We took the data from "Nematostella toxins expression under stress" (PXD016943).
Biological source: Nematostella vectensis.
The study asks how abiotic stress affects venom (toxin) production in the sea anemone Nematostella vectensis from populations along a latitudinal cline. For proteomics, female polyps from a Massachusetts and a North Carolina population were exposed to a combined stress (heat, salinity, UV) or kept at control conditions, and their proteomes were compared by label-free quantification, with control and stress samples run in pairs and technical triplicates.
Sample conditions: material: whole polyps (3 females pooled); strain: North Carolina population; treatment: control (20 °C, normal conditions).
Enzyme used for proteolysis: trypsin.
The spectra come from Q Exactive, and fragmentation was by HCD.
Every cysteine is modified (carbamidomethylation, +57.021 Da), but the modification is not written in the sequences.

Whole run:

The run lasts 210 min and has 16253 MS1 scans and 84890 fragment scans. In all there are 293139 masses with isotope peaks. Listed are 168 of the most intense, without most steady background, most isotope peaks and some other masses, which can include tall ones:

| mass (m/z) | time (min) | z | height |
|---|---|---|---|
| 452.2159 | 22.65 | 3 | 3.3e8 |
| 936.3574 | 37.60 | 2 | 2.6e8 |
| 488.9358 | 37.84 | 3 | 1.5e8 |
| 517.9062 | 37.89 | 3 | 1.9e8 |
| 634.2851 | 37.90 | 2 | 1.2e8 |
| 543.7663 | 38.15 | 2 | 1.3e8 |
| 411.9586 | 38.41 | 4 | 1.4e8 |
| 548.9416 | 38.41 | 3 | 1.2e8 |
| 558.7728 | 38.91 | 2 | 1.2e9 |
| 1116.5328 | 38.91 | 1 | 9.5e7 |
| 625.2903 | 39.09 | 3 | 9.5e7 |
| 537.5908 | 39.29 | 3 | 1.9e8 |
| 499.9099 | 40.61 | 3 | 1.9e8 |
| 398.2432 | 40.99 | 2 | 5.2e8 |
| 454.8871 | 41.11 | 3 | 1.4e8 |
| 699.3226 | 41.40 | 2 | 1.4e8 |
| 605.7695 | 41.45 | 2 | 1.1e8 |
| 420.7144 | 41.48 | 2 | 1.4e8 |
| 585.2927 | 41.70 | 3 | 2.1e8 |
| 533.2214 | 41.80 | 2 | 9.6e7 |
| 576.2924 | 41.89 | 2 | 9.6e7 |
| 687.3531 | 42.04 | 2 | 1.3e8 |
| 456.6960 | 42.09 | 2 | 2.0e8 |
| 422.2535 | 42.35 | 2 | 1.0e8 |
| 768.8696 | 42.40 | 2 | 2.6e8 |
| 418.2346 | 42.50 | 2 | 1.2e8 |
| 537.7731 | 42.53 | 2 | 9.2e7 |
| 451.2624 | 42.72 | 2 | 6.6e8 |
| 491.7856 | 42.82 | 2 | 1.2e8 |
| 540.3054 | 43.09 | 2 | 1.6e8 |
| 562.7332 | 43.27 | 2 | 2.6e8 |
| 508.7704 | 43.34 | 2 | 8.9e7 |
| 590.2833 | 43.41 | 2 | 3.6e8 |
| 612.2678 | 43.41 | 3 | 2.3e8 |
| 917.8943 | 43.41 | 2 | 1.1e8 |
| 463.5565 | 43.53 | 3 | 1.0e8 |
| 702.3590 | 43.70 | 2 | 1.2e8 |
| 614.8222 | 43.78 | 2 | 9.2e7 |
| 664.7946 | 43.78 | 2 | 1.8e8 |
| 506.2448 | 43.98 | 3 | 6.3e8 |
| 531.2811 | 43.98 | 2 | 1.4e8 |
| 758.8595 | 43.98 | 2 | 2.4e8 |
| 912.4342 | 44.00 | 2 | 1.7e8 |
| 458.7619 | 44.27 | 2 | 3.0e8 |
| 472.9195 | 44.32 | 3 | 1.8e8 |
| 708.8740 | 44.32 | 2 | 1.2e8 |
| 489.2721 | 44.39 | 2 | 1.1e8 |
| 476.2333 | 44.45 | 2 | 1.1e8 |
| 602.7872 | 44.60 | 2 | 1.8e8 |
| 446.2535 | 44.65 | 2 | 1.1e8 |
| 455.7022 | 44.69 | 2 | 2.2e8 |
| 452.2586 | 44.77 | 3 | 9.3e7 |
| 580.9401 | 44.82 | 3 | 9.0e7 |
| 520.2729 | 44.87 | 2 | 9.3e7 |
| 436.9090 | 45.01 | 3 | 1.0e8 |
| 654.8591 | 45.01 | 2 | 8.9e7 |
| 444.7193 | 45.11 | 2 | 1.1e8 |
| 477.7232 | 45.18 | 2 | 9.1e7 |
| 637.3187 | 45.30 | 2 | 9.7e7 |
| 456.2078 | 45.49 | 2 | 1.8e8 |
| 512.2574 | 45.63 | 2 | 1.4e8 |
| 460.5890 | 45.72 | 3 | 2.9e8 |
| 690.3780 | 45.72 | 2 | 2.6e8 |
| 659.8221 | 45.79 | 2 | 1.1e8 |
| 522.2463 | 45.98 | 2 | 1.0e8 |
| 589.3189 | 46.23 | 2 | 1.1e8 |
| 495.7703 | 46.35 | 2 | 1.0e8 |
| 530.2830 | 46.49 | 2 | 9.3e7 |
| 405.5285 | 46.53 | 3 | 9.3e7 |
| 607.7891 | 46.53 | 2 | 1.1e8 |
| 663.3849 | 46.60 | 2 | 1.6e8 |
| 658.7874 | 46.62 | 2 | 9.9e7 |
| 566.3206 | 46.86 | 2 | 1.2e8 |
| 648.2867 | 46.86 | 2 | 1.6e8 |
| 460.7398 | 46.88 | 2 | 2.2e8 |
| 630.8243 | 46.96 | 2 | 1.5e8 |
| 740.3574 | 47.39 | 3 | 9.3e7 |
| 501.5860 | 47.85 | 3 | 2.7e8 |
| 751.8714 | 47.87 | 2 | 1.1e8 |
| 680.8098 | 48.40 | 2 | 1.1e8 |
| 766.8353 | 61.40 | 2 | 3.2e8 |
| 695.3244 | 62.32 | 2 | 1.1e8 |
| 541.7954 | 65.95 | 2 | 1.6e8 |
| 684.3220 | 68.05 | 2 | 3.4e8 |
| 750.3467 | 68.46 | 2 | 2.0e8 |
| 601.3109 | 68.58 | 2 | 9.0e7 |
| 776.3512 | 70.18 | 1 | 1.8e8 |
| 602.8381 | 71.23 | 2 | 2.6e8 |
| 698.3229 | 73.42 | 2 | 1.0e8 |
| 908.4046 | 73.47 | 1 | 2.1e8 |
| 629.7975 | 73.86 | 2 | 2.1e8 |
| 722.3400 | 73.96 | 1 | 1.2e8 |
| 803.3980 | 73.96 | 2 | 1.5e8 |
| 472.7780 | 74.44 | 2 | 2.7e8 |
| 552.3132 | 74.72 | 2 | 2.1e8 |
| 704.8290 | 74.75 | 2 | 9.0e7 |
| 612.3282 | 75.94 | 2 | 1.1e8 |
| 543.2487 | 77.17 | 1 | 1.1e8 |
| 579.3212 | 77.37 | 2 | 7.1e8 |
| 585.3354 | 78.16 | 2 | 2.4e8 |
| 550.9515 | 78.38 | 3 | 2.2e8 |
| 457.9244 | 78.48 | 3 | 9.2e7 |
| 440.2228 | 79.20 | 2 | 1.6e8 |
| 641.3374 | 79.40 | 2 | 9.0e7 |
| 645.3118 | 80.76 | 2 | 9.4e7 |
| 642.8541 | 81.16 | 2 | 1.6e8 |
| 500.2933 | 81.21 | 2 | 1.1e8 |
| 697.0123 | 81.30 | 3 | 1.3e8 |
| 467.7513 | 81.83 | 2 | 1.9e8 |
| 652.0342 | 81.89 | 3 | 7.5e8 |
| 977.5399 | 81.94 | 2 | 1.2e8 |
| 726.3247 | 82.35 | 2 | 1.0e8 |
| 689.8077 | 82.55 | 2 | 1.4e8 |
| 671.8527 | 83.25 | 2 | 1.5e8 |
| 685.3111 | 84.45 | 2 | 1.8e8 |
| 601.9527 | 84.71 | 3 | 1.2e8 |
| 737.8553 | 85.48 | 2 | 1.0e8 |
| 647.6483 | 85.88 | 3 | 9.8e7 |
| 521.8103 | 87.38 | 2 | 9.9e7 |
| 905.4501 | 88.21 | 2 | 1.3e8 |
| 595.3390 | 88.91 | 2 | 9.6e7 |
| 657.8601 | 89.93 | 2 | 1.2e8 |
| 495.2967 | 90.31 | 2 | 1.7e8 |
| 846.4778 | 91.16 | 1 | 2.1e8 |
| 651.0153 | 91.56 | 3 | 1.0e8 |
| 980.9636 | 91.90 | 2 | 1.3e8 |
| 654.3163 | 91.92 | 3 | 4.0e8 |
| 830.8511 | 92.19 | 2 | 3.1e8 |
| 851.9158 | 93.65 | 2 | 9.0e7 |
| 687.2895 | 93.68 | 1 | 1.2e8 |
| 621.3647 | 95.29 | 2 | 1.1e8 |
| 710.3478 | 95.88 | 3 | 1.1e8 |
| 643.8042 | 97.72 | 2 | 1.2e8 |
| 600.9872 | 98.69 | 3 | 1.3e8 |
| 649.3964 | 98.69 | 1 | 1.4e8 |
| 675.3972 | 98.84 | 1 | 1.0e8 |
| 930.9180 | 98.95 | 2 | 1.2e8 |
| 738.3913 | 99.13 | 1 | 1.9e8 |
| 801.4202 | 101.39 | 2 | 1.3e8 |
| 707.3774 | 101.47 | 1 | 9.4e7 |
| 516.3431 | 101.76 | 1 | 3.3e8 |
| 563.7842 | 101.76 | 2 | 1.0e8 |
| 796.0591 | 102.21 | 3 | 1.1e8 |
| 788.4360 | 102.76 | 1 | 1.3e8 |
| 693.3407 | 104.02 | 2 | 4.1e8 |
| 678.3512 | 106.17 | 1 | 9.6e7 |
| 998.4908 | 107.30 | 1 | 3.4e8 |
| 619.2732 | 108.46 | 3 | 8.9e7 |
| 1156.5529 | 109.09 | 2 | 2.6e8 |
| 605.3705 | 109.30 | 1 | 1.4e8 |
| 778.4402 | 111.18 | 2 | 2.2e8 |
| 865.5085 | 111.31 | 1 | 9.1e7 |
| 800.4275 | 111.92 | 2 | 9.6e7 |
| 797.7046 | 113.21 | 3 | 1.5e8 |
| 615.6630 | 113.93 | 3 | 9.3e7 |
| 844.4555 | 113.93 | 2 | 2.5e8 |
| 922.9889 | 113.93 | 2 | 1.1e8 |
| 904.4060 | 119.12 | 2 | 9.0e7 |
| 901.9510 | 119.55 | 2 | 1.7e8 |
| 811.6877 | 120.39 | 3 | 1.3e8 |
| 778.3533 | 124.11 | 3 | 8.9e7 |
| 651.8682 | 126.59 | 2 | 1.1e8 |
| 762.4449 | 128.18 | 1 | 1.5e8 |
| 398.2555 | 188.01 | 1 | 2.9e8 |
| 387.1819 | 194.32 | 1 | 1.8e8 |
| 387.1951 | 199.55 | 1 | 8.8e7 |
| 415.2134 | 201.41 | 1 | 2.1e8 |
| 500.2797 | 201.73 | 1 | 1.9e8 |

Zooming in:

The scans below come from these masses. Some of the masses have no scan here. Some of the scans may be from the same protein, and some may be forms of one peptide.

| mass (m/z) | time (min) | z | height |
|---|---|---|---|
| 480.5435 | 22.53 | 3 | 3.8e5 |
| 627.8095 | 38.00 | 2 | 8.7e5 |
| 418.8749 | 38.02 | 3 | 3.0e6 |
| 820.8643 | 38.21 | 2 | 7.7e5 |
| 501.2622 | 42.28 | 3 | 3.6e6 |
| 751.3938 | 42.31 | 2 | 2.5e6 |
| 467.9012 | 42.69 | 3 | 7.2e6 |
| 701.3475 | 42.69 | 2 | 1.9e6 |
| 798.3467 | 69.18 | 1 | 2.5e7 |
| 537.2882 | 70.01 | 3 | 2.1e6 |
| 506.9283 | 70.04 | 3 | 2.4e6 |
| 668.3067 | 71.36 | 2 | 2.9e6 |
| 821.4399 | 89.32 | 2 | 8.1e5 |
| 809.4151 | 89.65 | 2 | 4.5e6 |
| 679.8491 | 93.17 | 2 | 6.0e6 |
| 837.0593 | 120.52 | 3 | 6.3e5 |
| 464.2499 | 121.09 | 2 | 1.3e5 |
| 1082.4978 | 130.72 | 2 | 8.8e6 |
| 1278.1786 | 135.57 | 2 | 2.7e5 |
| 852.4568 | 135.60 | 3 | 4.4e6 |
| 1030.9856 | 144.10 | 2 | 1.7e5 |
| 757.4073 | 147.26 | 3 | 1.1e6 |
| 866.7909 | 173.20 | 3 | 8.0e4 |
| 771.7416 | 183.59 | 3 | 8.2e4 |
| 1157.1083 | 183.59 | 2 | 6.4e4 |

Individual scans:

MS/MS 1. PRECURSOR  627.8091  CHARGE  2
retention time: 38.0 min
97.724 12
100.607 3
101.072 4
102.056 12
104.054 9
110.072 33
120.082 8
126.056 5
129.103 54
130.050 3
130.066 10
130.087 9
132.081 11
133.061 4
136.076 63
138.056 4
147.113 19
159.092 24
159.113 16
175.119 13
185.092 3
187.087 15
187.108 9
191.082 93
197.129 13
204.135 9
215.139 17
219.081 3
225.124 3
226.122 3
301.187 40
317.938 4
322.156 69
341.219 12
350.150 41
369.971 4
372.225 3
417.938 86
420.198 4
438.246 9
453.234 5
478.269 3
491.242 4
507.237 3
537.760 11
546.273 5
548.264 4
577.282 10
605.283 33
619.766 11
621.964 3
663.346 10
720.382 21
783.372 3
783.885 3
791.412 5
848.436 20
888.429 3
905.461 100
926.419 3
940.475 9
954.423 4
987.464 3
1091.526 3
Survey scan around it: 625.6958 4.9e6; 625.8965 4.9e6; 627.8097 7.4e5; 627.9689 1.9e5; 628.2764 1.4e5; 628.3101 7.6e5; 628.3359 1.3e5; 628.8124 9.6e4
Candidate: YWGGAGPQHPGK (confidence 0.99)
Peak identities:
101.072 → Imm-Q
110.072 → Imm-H
129.103 → y_1-H2O
130.087 → y_1-NH3
136.076 → Imm-Y
147.113 → y_1
159.092 → Imm-W
187.108 → y_2-NH3
204.135 → y_2
301.187 → y_3
322.156 → a_2
350.150 → b_2
420.198 → internal GPQH
438.246 → y_4
453.234 → y_10++
537.760 → y_11-NH3++
546.273 → y_11++
720.382 → y_7
791.412 → y_8
848.436 → y_9
888.429 → y_10-NH3
905.461 → y_10
954.423 → b_9
1091.526 → y_11

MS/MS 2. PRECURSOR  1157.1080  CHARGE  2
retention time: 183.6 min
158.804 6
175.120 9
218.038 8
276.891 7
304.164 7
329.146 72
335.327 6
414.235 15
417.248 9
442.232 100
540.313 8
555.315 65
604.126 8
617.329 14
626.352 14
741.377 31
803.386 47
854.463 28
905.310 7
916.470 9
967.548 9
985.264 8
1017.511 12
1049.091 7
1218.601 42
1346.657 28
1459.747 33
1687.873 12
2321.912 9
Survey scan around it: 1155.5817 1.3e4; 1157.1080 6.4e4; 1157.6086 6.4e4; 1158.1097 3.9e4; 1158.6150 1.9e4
Candidate: [+43.0058]-AVDILADIIQNSTLGEAEIER (confidence 0.90)
Peak identities:
175.120 → y_1
304.164 → y_2
329.146 → b_3
414.235 → a_4
417.248 → y_3
442.232 → b_4
555.315 → b_5
617.329 → y_5
626.352 → b_6
741.377 → b_7
803.386 → y_7
854.463 → b_8
916.470 → y_8
967.548 → b_9
1017.511 → y_9
1218.601 → y_11
1346.657 → y_12
1459.747 → y_13
1687.873 → y_15

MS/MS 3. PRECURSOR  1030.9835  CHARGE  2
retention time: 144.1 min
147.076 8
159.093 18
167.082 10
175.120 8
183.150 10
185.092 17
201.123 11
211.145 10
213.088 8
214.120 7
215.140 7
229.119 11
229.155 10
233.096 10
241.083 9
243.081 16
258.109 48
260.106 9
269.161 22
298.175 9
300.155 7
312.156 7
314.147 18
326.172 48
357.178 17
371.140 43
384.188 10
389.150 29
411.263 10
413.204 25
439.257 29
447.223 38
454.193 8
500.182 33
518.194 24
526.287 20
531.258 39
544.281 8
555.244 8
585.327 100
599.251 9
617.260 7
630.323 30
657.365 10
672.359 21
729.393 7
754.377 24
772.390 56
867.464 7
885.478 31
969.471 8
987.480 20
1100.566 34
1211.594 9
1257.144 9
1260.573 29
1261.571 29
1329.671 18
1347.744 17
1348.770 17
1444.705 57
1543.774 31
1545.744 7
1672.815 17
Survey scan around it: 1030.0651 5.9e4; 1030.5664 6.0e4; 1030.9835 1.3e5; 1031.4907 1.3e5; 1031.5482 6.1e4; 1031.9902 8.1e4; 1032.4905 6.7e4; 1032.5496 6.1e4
Candidate: EMQEVDTQLEEVVFDHL (confidence 0.99)
Peak identities:
201.123 → internal EV-CO
229.119 → internal EV
233.096 → a_2
243.081 → b_2-H2O
258.109 → internal QE
260.106 → internal MQ
269.161 → y_2
357.178 → internal QEV
371.140 → b_3-H2O
384.188 → y_3
389.150 → b_3
500.182 → b_4-H2O
518.194 → b_4
531.258 → y_4
599.251 → b_5-H2O
617.260 → b_5
630.323 → y_5
729.393 → y_6
772.390 → y_13++
969.471 → y_8-H2O
987.480 → y_8
1100.566 → y_9
1211.594 → y_10-NH3
1329.671 → y_11
1444.705 → y_12
1543.774 → y_13
1672.815 → y_14

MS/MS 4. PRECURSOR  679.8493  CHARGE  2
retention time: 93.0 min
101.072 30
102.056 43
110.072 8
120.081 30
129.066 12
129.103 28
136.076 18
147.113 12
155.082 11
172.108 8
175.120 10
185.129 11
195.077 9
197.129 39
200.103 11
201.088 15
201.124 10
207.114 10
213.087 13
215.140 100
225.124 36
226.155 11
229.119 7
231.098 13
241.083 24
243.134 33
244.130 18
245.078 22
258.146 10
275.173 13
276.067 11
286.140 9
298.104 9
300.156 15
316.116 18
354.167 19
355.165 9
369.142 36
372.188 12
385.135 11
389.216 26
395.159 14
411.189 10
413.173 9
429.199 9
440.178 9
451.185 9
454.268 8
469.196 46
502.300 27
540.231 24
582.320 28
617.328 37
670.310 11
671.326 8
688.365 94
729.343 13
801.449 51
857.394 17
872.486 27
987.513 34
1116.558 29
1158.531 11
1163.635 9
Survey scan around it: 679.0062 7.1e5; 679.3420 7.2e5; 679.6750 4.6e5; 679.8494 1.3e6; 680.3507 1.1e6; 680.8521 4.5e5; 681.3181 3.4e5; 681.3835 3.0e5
Candidate: ELEDALADLNQK (confidence 0.99)
Peak identities:
101.072 → Imm-Q
102.056 → a_1
129.103 → y_1-H2O
147.113 → y_1
185.129 → internal AL
201.124 → internal DL-CO
215.140 → a_2
225.124 → b_2-H2O
229.119 → internal DL
243.134 → b_2
245.078 → internal ED
258.146 → y_2-NH3
275.173 → y_2
298.104 → internal EDA-H2O
300.156 → internal DAL
316.116 → internal EDA
354.167 → b_3-H2O
372.188 → y_3-NH3
389.216 → y_3
429.199 → internal LEDA
469.196 → b_4-H2O
502.300 → y_4
540.231 → b_5-H2O
617.328 → y_5
671.326 → b_6
688.365 → y_6
801.449 → y_7
857.394 → b_8
872.486 → y_8
987.513 → y_9
1116.558 → y_10

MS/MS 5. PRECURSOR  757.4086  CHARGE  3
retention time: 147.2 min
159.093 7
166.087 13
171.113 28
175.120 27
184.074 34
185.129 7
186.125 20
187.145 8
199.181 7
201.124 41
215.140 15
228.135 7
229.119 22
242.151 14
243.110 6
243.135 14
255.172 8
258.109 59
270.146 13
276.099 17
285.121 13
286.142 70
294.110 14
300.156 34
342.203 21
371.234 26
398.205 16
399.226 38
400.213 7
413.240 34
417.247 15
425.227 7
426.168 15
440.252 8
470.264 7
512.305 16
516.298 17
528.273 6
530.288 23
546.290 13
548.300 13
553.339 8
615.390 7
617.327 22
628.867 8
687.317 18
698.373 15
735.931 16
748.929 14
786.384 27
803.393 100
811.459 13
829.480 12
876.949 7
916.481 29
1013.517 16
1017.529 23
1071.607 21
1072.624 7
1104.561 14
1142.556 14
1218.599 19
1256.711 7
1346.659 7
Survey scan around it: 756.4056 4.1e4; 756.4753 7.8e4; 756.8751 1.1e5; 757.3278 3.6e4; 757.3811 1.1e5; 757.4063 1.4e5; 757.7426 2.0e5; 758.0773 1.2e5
Compared with scan 2, the neutral mass is about 43.00 Da lighter. Shared peaks include that scan's y_1, y_3, y_5, y_7, y_8, y_9, y_11 and y_12. Moved by the same mass: scan 2's b_3 to 286.142, b_4 to 399.226, b_5 to 512.305, b_7 to 698.373, b_8 to 811.459.
Candidate: AVDILADIIQNSTLGEAEIER (confidence 0.99)
Peak identities:
171.113 → b_2
175.120 → y_1
185.129 → internal LA
187.145 → internal TL-CO
201.124 → internal DI-CO
215.140 → internal TL
229.119 → internal DI
242.151 → internal IQ
243.110 → internal QN
243.135 → internal EI
258.109 → internal GEA
286.142 → b_3
300.156 → internal LAD
342.203 → internal DIL
399.226 → b_4
413.240 → internal DILA
417.247 → y_3
470.264 → internal DIIQ
512.305 → b_5
528.273 → y_4-H2O
546.290 → y_4
617.327 → y_5
698.373 → b_7
803.393 → y_7
811.459 → b_8
916.481 → y_8
1017.529 → y_9
1104.561 → y_10
1218.599 → y_11
1346.659 → y_12

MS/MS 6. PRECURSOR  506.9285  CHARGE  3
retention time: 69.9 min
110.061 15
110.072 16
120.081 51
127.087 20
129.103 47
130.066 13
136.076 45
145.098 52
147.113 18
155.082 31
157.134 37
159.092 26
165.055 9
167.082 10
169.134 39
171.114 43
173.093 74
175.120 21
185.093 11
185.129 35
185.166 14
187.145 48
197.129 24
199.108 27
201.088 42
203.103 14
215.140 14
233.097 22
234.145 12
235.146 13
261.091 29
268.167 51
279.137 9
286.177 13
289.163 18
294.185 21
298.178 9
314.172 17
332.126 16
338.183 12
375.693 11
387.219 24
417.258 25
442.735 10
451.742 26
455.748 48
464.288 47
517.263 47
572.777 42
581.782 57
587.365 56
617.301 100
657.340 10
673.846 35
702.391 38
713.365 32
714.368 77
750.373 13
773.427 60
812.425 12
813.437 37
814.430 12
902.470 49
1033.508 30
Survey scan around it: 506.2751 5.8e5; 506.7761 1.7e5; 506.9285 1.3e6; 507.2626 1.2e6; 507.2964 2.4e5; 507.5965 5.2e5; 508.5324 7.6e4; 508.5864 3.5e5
Candidate: ATLAEMEADGLKNR (confidence 0.99)
Peak identities:
145.098 → a_2
155.082 → b_2-H2O
157.134 → internal LA-CO
171.114 → internal GL
173.093 → b_2
175.120 → y_1
185.129 → internal LA
187.145 → internal TL-CO
197.129 → internal TL-H2O
201.088 → internal AE
215.140 → internal TL
233.097 → internal EM-CO
261.091 → internal EM
268.167 → b_3-H2O
286.177 → b_3
289.163 → y_2
294.185 → y_5++
314.172 → internal LAE
332.126 → internal AEM
387.219 → y_7++
417.258 → y_3
442.735 → y_8-H2O++
451.742 → y_8++
517.263 → y_9++
572.777 → y_10-H2O++
581.782 → y_10++
587.365 → y_5
617.301 → b_6
673.846 → y_12++
702.391 → y_6
773.427 → y_7
902.470 → y_8
1033.508 → y_9

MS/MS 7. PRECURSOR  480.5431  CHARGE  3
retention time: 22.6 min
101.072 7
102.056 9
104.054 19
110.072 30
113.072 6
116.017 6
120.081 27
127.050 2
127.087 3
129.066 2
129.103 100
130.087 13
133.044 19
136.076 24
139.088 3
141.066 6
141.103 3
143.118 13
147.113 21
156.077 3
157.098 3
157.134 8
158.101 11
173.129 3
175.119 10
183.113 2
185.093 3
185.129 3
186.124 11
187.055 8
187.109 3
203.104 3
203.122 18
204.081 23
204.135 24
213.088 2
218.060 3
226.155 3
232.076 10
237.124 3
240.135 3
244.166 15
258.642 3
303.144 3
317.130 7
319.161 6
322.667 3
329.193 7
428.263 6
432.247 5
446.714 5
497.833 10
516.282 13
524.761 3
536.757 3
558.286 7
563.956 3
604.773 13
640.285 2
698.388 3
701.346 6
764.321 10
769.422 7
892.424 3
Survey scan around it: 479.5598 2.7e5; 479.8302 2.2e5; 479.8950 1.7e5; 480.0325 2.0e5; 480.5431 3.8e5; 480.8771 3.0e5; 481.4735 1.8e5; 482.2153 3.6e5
Candidate: CACGVKGDCLDGK (confidence 0.99)
Peak identities:
129.103 → y_1-H2O
130.087 → y_1-NH3
133.044 → a_1
147.113 → y_1
186.124 → y_2-H2O
187.109 → y_2-NH3
204.081 → a_2
204.135 → y_2
232.076 → b_2
317.130 → internal CGV
319.161 → y_3
432.247 → y_4
446.714 → y_8++
524.761 → y_10++
604.773 → y_11++
764.321 → y_7
892.424 → y_8

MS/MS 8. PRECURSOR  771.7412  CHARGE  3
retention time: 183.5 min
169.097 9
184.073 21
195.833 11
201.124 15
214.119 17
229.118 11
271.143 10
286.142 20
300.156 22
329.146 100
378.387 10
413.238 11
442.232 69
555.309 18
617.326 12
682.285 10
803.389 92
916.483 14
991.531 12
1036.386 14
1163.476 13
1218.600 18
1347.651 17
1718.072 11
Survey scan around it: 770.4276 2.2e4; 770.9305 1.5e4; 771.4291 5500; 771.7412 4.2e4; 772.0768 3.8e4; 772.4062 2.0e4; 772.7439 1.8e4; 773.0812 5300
Candidate: [+43.0058]-AVDILADIIQNSTLGEAEIER (confidence 0.40)
Peak identities:
201.124 → internal DI-CO
214.119 → b_2
229.118 → internal DI
300.156 → internal LAD
329.146 → b_3
413.238 → internal DILA
442.232 → b_4
555.309 → b_5
617.326 → y_5
803.389 → y_7
916.483 → y_8
1218.600 → y_11

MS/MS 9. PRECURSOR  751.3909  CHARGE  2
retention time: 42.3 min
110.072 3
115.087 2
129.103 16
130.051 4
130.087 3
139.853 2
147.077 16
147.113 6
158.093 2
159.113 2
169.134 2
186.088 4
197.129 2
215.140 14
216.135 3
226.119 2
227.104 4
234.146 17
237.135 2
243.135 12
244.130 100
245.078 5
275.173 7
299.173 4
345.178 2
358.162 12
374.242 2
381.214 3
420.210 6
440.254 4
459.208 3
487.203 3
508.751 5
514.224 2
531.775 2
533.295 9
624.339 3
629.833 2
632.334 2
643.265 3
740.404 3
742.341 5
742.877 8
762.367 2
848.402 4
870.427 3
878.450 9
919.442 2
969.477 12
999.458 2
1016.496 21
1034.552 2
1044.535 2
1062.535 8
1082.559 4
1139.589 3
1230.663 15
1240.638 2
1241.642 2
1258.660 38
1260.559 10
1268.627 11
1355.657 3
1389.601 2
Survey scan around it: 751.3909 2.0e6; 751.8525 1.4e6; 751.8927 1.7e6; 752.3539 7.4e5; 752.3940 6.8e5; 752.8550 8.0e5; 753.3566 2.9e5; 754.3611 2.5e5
Candidate: NAIIRGDNDLGESK (confidence 0.99)
Peak identities:
129.103 → y_1-H2O
130.087 → y_1-NH3
147.113 → y_1
158.093 → a_2
186.088 → b_2
216.135 → y_2-H2O
234.146 → y_2
299.173 → b_3
345.178 → y_3-H2O
420.210 → y_4
533.295 → y_5
740.404 → b_7
742.877 → precursor-NH3++
762.367 → y_7
969.477 → b_9
1082.559 → b_10
1139.589 → b_11
1240.638 → a_12
1241.642 → a_12 iso1
1268.627 → b_12
1355.657 → b_13

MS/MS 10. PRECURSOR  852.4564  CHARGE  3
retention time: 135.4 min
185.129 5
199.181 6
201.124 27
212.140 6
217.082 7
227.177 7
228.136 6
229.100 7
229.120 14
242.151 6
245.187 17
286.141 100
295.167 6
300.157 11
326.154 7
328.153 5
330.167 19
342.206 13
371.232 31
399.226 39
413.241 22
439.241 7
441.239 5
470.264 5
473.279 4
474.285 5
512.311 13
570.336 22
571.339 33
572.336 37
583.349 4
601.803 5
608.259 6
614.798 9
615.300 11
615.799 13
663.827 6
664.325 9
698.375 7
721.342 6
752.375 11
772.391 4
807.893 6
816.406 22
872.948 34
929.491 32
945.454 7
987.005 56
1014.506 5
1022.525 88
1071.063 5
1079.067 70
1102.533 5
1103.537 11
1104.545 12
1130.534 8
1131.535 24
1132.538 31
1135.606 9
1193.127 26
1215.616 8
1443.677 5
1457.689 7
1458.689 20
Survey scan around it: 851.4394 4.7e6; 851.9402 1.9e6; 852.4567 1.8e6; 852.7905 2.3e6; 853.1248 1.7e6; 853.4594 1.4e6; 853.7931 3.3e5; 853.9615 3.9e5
Relative to scan 5, this peptide measures about 285.14 Da heavier. Shared peaks include that scan's b_3, b_4, b_5 and b_7.
Candidate: AVDILADIIQNSTLGEAEIERER (confidence 0.90)
Peak identities:
185.129 → internal LA
199.181 → internal IL-CO
201.124 → internal DI-CO
227.177 → internal IL
229.120 → internal DI
242.151 → internal IQ
286.141 → b_3
300.157 → internal LAD
342.206 → internal DIL
371.232 → a_4
399.226 → b_4
413.241 → internal DILA
470.264 → internal DIIQ
512.311 → b_5
583.349 → b_6
698.375 → b_7
752.375 → y_13++
807.893 → y_14-NH3++
816.406 → y_14++
872.948 → y_15++
929.491 → y_16++
987.005 → y_17++
1022.525 → y_18++
1079.067 → y_19++
1135.606 → y_20++
1193.127 → y_21++

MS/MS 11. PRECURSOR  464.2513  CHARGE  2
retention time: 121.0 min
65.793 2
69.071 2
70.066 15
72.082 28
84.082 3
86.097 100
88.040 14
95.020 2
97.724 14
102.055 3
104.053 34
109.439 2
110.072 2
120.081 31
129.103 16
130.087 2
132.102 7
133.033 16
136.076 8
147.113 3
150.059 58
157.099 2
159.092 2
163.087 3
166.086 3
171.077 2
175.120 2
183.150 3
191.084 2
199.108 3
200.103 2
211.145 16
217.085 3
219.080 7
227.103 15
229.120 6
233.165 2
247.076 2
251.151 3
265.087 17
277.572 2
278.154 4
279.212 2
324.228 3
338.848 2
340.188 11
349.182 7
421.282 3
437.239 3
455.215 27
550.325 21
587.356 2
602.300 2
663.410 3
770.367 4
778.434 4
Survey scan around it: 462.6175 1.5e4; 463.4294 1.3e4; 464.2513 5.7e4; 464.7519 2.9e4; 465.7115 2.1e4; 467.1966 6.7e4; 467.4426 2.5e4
Candidate: IPLPEIDM (confidence 0.99)
Peak identities:
70.066 → Imm-P
86.097 → Imm-L/I
88.040 → Imm-D
102.055 → Imm-E
104.053 → Imm-M
150.059 → y_1
183.150 → a_2
199.108 → internal PE-CO
211.145 → b_2
227.103 → internal PE
229.120 → internal ID
247.076 → y_2-H2O
265.087 → y_2
324.228 → b_3
340.188 → internal LPE
421.282 → b_4
437.239 → internal PLPE
455.215 → internal PEID
550.325 → b_5
663.410 → b_6
778.434 → b_7

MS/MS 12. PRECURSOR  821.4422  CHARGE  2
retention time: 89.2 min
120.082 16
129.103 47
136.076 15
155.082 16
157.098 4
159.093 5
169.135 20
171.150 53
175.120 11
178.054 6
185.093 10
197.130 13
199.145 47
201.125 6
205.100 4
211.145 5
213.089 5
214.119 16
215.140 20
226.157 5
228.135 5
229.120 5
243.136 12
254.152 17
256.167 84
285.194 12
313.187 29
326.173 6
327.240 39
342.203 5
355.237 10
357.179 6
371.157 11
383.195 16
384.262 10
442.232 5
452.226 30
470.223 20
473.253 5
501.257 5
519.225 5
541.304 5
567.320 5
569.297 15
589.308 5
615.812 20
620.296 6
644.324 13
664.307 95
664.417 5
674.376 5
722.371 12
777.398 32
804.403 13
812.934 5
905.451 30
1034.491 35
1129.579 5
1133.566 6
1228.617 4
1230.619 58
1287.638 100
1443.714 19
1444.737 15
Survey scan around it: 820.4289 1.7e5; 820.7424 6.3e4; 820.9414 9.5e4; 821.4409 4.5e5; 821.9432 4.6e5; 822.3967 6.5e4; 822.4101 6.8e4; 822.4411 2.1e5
Candidate: VVGVGPVEQLPDYNR (confidence 0.99)
Peak identities:
129.103 → internal VG-CO
136.076 → Imm-Y
155.082 → internal GP
157.098 → internal VG
169.135 → internal PV-CO
171.150 → a_2
175.120 → y_1
185.093 → internal PD-CO
197.130 → internal PV
199.145 → b_2
201.125 → internal VE-CO
211.145 → internal LP
213.089 → internal PD
214.119 → internal GVG
229.120 → internal VE
254.152 → internal VGP
256.167 → b_3
313.187 → internal VGVG
326.173 → internal PVE
327.240 → a_4
355.237 → b_4
357.179 → internal VEQ
383.195 → internal GPVE
452.226 → y_3
567.320 → internal PVEQL
615.812 → y_10++
644.324 → y_11++
664.307 → y_5
722.371 → y_13++
777.398 → y_6
812.934 → precursor-NH3++
905.451 → y_7
1034.491 → y_8
1133.566 → y_9
1230.619 → y_10
1287.638 → y_11
1443.714 → y_13

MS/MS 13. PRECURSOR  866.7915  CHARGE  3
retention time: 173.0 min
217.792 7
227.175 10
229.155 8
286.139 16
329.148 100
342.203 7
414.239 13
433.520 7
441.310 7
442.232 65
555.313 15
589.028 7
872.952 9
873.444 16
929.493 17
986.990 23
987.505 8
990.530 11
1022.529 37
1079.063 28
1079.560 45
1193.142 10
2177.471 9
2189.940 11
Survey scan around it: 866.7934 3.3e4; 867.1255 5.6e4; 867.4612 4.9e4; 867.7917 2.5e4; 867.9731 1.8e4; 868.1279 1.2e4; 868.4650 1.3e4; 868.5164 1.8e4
Candidate: [+43.0058]-AVDILADIIQNSTLGEAEIERER (confidence 0.40)
Peak identities:
227.175 → internal IL
329.148 → b_3
342.203 → internal DIL
414.239 → a_4
442.232 → b_4
555.313 → b_5
872.952 → y_15++
929.493 → y_16++
986.990 → y_17++
1022.529 → y_18++
1079.063 → y_19++
1079.560 → y_19++ iso1
1193.142 → y_21++

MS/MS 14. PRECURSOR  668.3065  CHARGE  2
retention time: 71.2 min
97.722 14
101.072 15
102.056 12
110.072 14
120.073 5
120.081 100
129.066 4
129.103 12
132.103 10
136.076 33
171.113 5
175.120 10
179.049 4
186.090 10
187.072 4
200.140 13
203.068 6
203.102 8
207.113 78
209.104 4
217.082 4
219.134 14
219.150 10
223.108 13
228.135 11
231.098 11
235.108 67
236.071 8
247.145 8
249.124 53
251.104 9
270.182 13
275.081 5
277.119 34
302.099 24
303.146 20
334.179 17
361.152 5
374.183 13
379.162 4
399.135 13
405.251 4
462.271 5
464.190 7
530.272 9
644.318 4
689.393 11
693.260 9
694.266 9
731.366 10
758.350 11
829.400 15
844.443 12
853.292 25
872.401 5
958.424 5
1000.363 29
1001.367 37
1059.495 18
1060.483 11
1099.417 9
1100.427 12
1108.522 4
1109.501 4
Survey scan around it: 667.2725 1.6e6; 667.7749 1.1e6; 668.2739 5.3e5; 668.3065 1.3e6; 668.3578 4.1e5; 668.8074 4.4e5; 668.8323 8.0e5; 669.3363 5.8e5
Candidate: FETEANNGVAHF (confidence 0.99)
Peak identities:
102.056 → Imm-E
110.072 → Imm-H
120.081 → Imm-F
228.135 → internal GVA
249.124 → a_2
277.119 → b_2
303.146 → y_2
374.183 → y_3
530.272 → y_5
644.318 → y_6
758.350 → y_7
829.400 → y_8
958.424 → y_9
1059.495 → y_10

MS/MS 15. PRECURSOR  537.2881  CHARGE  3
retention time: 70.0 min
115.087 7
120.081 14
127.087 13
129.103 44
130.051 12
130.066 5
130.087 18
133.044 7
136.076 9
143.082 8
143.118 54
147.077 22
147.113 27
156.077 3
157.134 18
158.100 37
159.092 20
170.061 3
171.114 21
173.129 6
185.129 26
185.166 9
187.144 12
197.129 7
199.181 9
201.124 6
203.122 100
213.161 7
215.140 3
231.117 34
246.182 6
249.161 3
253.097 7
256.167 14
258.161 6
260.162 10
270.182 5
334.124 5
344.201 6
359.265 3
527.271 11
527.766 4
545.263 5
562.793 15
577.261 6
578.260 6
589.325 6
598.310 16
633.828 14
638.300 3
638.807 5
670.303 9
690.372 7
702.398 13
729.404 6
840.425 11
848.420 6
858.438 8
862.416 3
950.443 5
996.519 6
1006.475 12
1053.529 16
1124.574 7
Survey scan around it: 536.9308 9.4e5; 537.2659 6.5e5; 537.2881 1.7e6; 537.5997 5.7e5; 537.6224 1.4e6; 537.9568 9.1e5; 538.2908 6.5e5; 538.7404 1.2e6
Candidate: MVLAAAGGVNHDDLVK (confidence 0.99)
Peak identities:
129.103 → y_1-H2O
130.087 → y_1-NH3
147.113 → y_1
203.122 → a_2
231.117 → b_2
246.182 → y_2
256.167 → internal LAA
344.201 → b_3
359.265 → y_3
527.271 → y_10++
562.793 → y_11++
589.325 → y_5
598.310 → y_12++
633.828 → y_13++
690.372 → y_14++
840.425 → y_7
996.519 → y_9
1053.529 → y_10
1124.574 → y_11

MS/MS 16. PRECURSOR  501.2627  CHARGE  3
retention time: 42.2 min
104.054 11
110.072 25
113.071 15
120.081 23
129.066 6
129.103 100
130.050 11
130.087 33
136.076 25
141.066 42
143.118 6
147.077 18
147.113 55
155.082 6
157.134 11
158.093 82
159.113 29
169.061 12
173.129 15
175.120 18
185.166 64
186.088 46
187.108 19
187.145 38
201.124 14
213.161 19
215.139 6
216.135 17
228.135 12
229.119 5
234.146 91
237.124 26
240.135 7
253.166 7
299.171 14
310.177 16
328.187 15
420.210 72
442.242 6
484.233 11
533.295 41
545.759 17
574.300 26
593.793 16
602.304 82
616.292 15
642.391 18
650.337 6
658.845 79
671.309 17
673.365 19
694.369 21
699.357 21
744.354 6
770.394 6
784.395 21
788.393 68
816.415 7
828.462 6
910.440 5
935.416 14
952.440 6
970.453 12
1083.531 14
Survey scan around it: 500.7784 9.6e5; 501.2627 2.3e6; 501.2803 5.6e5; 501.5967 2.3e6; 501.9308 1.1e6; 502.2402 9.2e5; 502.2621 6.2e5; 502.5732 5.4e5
Same neutral mass as scan 9, in a different charge state and at about the same time. The peaks in common include that scan's b_2, b_3, y_1, y_2, y_4 and y_5.
Candidate: NAIIRGDNDLGESK (confidence 0.99)
Peak identities:
129.103 → y_1-H2O
130.087 → y_1-NH3
147.113 → y_1
158.093 → a_2
169.061 → b_2-NH3
186.088 → b_2
201.124 → internal DL-CO
216.135 → y_2-H2O
229.119 → internal DL
234.146 → y_2
299.171 → b_3
420.210 → y_4
442.242 → internal IRGD
533.295 → y_5
545.759 → y_10++
593.793 → y_11-NH3++
602.304 → y_11++
650.337 → y_12-NH3++
658.845 → y_12++
694.369 → y_13++
744.354 → y_7-H2O

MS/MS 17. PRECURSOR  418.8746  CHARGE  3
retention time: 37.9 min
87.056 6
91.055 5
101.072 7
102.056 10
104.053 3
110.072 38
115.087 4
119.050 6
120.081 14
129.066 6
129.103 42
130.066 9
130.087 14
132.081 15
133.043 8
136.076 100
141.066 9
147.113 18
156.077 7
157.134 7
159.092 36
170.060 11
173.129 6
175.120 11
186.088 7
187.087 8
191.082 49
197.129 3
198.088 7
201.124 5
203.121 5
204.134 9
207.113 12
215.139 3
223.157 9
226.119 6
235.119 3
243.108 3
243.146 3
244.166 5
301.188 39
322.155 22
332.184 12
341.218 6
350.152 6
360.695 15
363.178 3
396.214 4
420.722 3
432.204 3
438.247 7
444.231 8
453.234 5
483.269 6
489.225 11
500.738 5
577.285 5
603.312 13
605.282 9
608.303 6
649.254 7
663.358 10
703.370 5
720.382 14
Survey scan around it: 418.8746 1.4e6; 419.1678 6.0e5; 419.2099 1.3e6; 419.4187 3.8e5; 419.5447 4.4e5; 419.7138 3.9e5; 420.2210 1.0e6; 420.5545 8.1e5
Same neutral mass as scan 1, at another charge and at about the same time. Recurring here: scan 1's b_2, y_1, y_2, y_3, y_4, y_7 and y_10++.
Candidate: YWGGAGPQHPGK (confidence 0.99)
Peak identities:
101.072 → Imm-Q
110.072 → Imm-H
129.066 → internal GA
129.103 → y_1-H2O
130.087 → y_1-NH3
136.076 → Imm-Y
147.113 → y_1
159.092 → Imm-W
186.088 → internal GGA
204.134 → y_2
226.119 → internal PQ
235.119 → internal HP
243.108 → internal GGAG
301.188 → y_3
322.155 → a_2
332.184 → y_6++
350.152 → b_2
360.695 → y_7++
363.178 → internal PQH
396.214 → y_8++
438.247 → y_4
453.234 → y_10++
663.358 → y_6
720.382 → y_7

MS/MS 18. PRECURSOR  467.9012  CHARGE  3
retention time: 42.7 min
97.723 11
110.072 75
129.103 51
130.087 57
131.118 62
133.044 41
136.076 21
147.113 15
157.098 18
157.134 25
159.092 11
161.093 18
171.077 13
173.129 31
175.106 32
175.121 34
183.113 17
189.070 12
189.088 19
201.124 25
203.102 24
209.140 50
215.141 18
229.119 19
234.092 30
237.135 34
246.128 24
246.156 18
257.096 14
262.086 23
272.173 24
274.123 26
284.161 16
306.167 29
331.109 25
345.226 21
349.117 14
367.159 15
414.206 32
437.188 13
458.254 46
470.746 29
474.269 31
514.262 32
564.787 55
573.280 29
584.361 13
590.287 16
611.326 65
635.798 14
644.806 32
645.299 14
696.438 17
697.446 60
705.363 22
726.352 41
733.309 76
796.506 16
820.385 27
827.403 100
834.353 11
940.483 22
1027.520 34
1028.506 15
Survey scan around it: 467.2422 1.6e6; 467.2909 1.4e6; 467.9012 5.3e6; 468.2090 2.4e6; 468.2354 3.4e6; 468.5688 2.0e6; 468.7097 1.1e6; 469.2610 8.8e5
Candidate: ICTSITDHEVAR (confidence 0.99)
Peak identities:
110.072 → Imm-H
133.044 → Imm-C(cam)
175.121 → y_1
246.128 → a_2
246.156 → y_2
274.123 → b_2
306.167 → y_5++
331.109 → internal CTS-H2O
345.226 → y_3
349.117 → internal CTS
414.206 → y_7++
470.746 → y_8++
474.269 → y_4
514.262 → y_9++
564.787 → y_10++
611.326 → y_5
635.798 → y_11-H2O++
644.806 → y_11++
726.352 → y_6
827.403 → y_7
940.483 → y_8
1027.520 → y_9

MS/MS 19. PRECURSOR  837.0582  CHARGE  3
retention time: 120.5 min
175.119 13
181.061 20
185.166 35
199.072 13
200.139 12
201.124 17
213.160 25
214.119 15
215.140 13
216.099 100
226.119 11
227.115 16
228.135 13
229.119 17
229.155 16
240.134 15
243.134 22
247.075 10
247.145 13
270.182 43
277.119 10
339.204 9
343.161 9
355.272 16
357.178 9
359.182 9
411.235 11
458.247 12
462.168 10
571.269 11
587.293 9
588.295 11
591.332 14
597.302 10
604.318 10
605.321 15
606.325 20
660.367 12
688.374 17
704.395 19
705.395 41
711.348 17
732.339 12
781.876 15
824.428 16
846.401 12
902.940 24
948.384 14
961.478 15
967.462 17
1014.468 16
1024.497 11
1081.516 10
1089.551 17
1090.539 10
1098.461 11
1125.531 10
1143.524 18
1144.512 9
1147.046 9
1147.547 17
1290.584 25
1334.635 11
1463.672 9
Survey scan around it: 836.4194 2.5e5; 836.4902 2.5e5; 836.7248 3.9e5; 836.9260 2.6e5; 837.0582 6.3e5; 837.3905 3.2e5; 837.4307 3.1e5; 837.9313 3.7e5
Candidate: SQMDLELEVENMGAHLNAYTSR as its M+1 isotope (confidence 0.99)
Peak identities:
175.119 → y_1
199.072 → b_2-NH3
216.099 → b_2
343.161 → internal VEN
462.168 → b_4
597.302 → y_5
711.348 → y_6
732.339 → y_13++
781.876 → y_14++
824.428 → y_7
846.401 → y_15++
902.940 → y_16++
961.478 → y_8
967.462 → y_17++
1081.516 → y_19++
1089.551 → y_10
1147.046 → y_20++
1147.547 → y_20++ iso1
1334.635 → y_12
1463.672 → y_13

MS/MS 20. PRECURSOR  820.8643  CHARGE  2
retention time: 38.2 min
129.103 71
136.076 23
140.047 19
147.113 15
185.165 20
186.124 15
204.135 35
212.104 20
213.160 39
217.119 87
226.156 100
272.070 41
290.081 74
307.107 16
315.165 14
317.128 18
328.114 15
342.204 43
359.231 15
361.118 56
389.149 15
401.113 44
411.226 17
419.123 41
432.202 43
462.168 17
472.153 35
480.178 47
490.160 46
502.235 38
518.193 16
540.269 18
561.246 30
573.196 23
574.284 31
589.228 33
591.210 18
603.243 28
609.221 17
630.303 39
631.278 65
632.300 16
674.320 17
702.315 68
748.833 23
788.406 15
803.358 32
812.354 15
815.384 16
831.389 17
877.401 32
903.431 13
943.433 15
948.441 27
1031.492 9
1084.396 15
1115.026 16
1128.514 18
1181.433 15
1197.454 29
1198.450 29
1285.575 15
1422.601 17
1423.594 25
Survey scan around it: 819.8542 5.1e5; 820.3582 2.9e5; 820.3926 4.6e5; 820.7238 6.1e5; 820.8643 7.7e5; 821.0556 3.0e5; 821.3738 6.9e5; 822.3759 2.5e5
Candidate: STYEEQDKVEPCR (confidence 0.90)
Peak identities:
136.076 → Imm-Y
432.202 → y_3
561.246 → y_4
788.406 → y_6
812.354 → precursor-NH3++
903.431 → y_7
1031.492 → y_8

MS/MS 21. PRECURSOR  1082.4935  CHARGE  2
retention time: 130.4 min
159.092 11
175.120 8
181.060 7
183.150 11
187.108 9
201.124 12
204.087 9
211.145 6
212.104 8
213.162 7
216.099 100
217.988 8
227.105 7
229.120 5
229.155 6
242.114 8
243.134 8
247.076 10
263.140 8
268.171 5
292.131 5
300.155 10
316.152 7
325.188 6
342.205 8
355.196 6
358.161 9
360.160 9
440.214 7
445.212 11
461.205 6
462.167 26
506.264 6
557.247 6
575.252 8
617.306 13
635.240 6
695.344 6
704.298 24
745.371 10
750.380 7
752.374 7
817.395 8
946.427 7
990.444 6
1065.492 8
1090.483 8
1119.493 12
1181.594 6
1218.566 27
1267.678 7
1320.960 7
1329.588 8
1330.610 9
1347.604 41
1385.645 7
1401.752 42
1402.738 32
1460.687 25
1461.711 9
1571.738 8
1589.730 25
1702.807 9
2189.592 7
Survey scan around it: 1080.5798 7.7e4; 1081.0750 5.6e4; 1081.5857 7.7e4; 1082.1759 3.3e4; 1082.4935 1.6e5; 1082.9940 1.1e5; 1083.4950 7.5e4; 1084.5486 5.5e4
Candidate: SQMDLELEVENMGAHLNAY (confidence 0.99)
Peak identities:
201.124 → internal DL-CO
216.099 → b_2
229.120 → internal DL
243.134 → internal LE
247.076 → internal MD
342.205 → internal LEV
358.161 → internal DLE
360.160 → internal MDL
462.167 → b_4
557.247 → b_5-H2O
575.252 → b_5
617.306 → y_5
704.298 → b_6
745.371 → y_7
946.427 → b_8
990.444 → y_9
1119.493 → y_10
1218.566 → y_11
1329.588 → y_12-H2O
1347.604 → y_12
1460.687 → y_13
1589.730 → y_14
1702.807 → y_15

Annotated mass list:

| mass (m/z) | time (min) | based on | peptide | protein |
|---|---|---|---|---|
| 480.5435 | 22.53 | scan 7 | CACGVKGDCLDGK | Uncharacterized protein (A7SHM3) |
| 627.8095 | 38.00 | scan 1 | YWGGAGPQHPGK | Uncharacterized protein (A7SHM3) |
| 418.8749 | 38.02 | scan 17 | YWGGAGPQHPGK | Uncharacterized protein (A7SHM3) |
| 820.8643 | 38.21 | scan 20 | STYEEQDKVEPCR | Mitochondrial-processing peptidase subunit beta (A7S9Y6) |
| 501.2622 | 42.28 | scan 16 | NAIIRGDNDLGESK | Tropomyosin 3 (Q0ZDL9) |
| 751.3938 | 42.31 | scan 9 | NAIIRGDNDLGESK | Tropomyosin 3 (Q0ZDL9) |
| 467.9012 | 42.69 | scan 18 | ICTSITDHEVAR | Mitochondrial-processing peptidase subunit beta (A7S9Y6) |
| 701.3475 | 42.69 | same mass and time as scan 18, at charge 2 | ICTSITDHEVAR | Mitochondrial-processing peptidase subunit beta (A7S9Y6) |
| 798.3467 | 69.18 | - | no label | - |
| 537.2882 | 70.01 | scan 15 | MVLAAAGGVNHDDLVK | Mitochondrial-processing peptidase subunit beta (A7S9Y6) |
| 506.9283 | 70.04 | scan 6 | ATLAEMEADGLKNR | Tropomyosin 3 (Q0ZDL9) |
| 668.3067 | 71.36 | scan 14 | FETEANNGVAHF | Mitochondrial-processing peptidase subunit beta (A7S9Y6) |
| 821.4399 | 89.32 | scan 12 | VVGVGPVEQLPDYNR | Mitochondrial-processing peptidase subunit beta (A7S9Y6) |
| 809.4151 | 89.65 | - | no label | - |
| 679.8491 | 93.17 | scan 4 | ELEDALADLNQK | Tropomyosin 3 (Q0ZDL9) |
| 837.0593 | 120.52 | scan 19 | SQMDLELEVENMGAHLNAYTSR as its M+1 isotope | Mitochondrial-processing peptidase subunit beta (A7S9Y6) |
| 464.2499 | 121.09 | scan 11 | IPLPEIDM | Mitochondrial-processing peptidase subunit beta (A7S9Y6) |
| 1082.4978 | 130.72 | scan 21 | SQMDLELEVENMGAHLNAY | Mitochondrial-processing peptidase subunit beta (A7S9Y6) |
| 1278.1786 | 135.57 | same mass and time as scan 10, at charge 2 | AVDILADIIQNSTLGEAEIERER | Mitochondrial-processing peptidase subunit beta (A7S9Y6) |
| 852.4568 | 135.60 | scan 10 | AVDILADIIQNSTLGEAEIERER | Mitochondrial-processing peptidase subunit beta (A7S9Y6) |
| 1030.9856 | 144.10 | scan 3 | EMQEVDTQLEEVVFDHL | Mitochondrial-processing peptidase subunit beta (A7S9Y6) |
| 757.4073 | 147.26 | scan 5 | AVDILADIIQNSTLGEAEIER | Mitochondrial-processing peptidase subunit beta (A7S9Y6) |
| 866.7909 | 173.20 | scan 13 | [+43.0058]-AVDILADIIQNSTLGEAEIERER (only a guess) | Mitochondrial-processing peptidase subunit beta (A7S9Y6), if the peptide is right |
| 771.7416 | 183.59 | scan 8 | [+43.0058]-AVDILADIIQNSTLGEAEIER (only a guess) | Mitochondrial-processing peptidase subunit beta (A7S9Y6), if the peptide is right |
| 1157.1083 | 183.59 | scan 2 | [+43.0058]-AVDILADIIQNSTLGEAEIER | Mitochondrial-processing peptidase subunit beta (A7S9Y6) |

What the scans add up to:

- Scans 1, 7 and 17: 2 peptides of Uncharacterized protein (NEMVEDRAFT_v1g118629, A7SHM3). These scans cover residues 11-35 of its 92 residues.
- Scans 2, 3, 5, 10, 11, 12, 14, 15, 18, 19, 20 and 21: 11 peptides of Mitochondrial-processing peptidase subunit beta (NEMVEDRAFT_v1g168160, A7S9Y6). These scans cover residues 88-99, 112-133, 150-172, 178-194, 236-251, 262-274, 384-395, 429-436 and 461-475 of its 485 residues. Scans 8 and 13 may belong here too.
- Scans 4, 6, 9 and 16: 3 peptides of Tropomyosin 3 (Q0ZDL9). These scans cover residues 36-49, 192-205 and 231-242 of its 245 residues.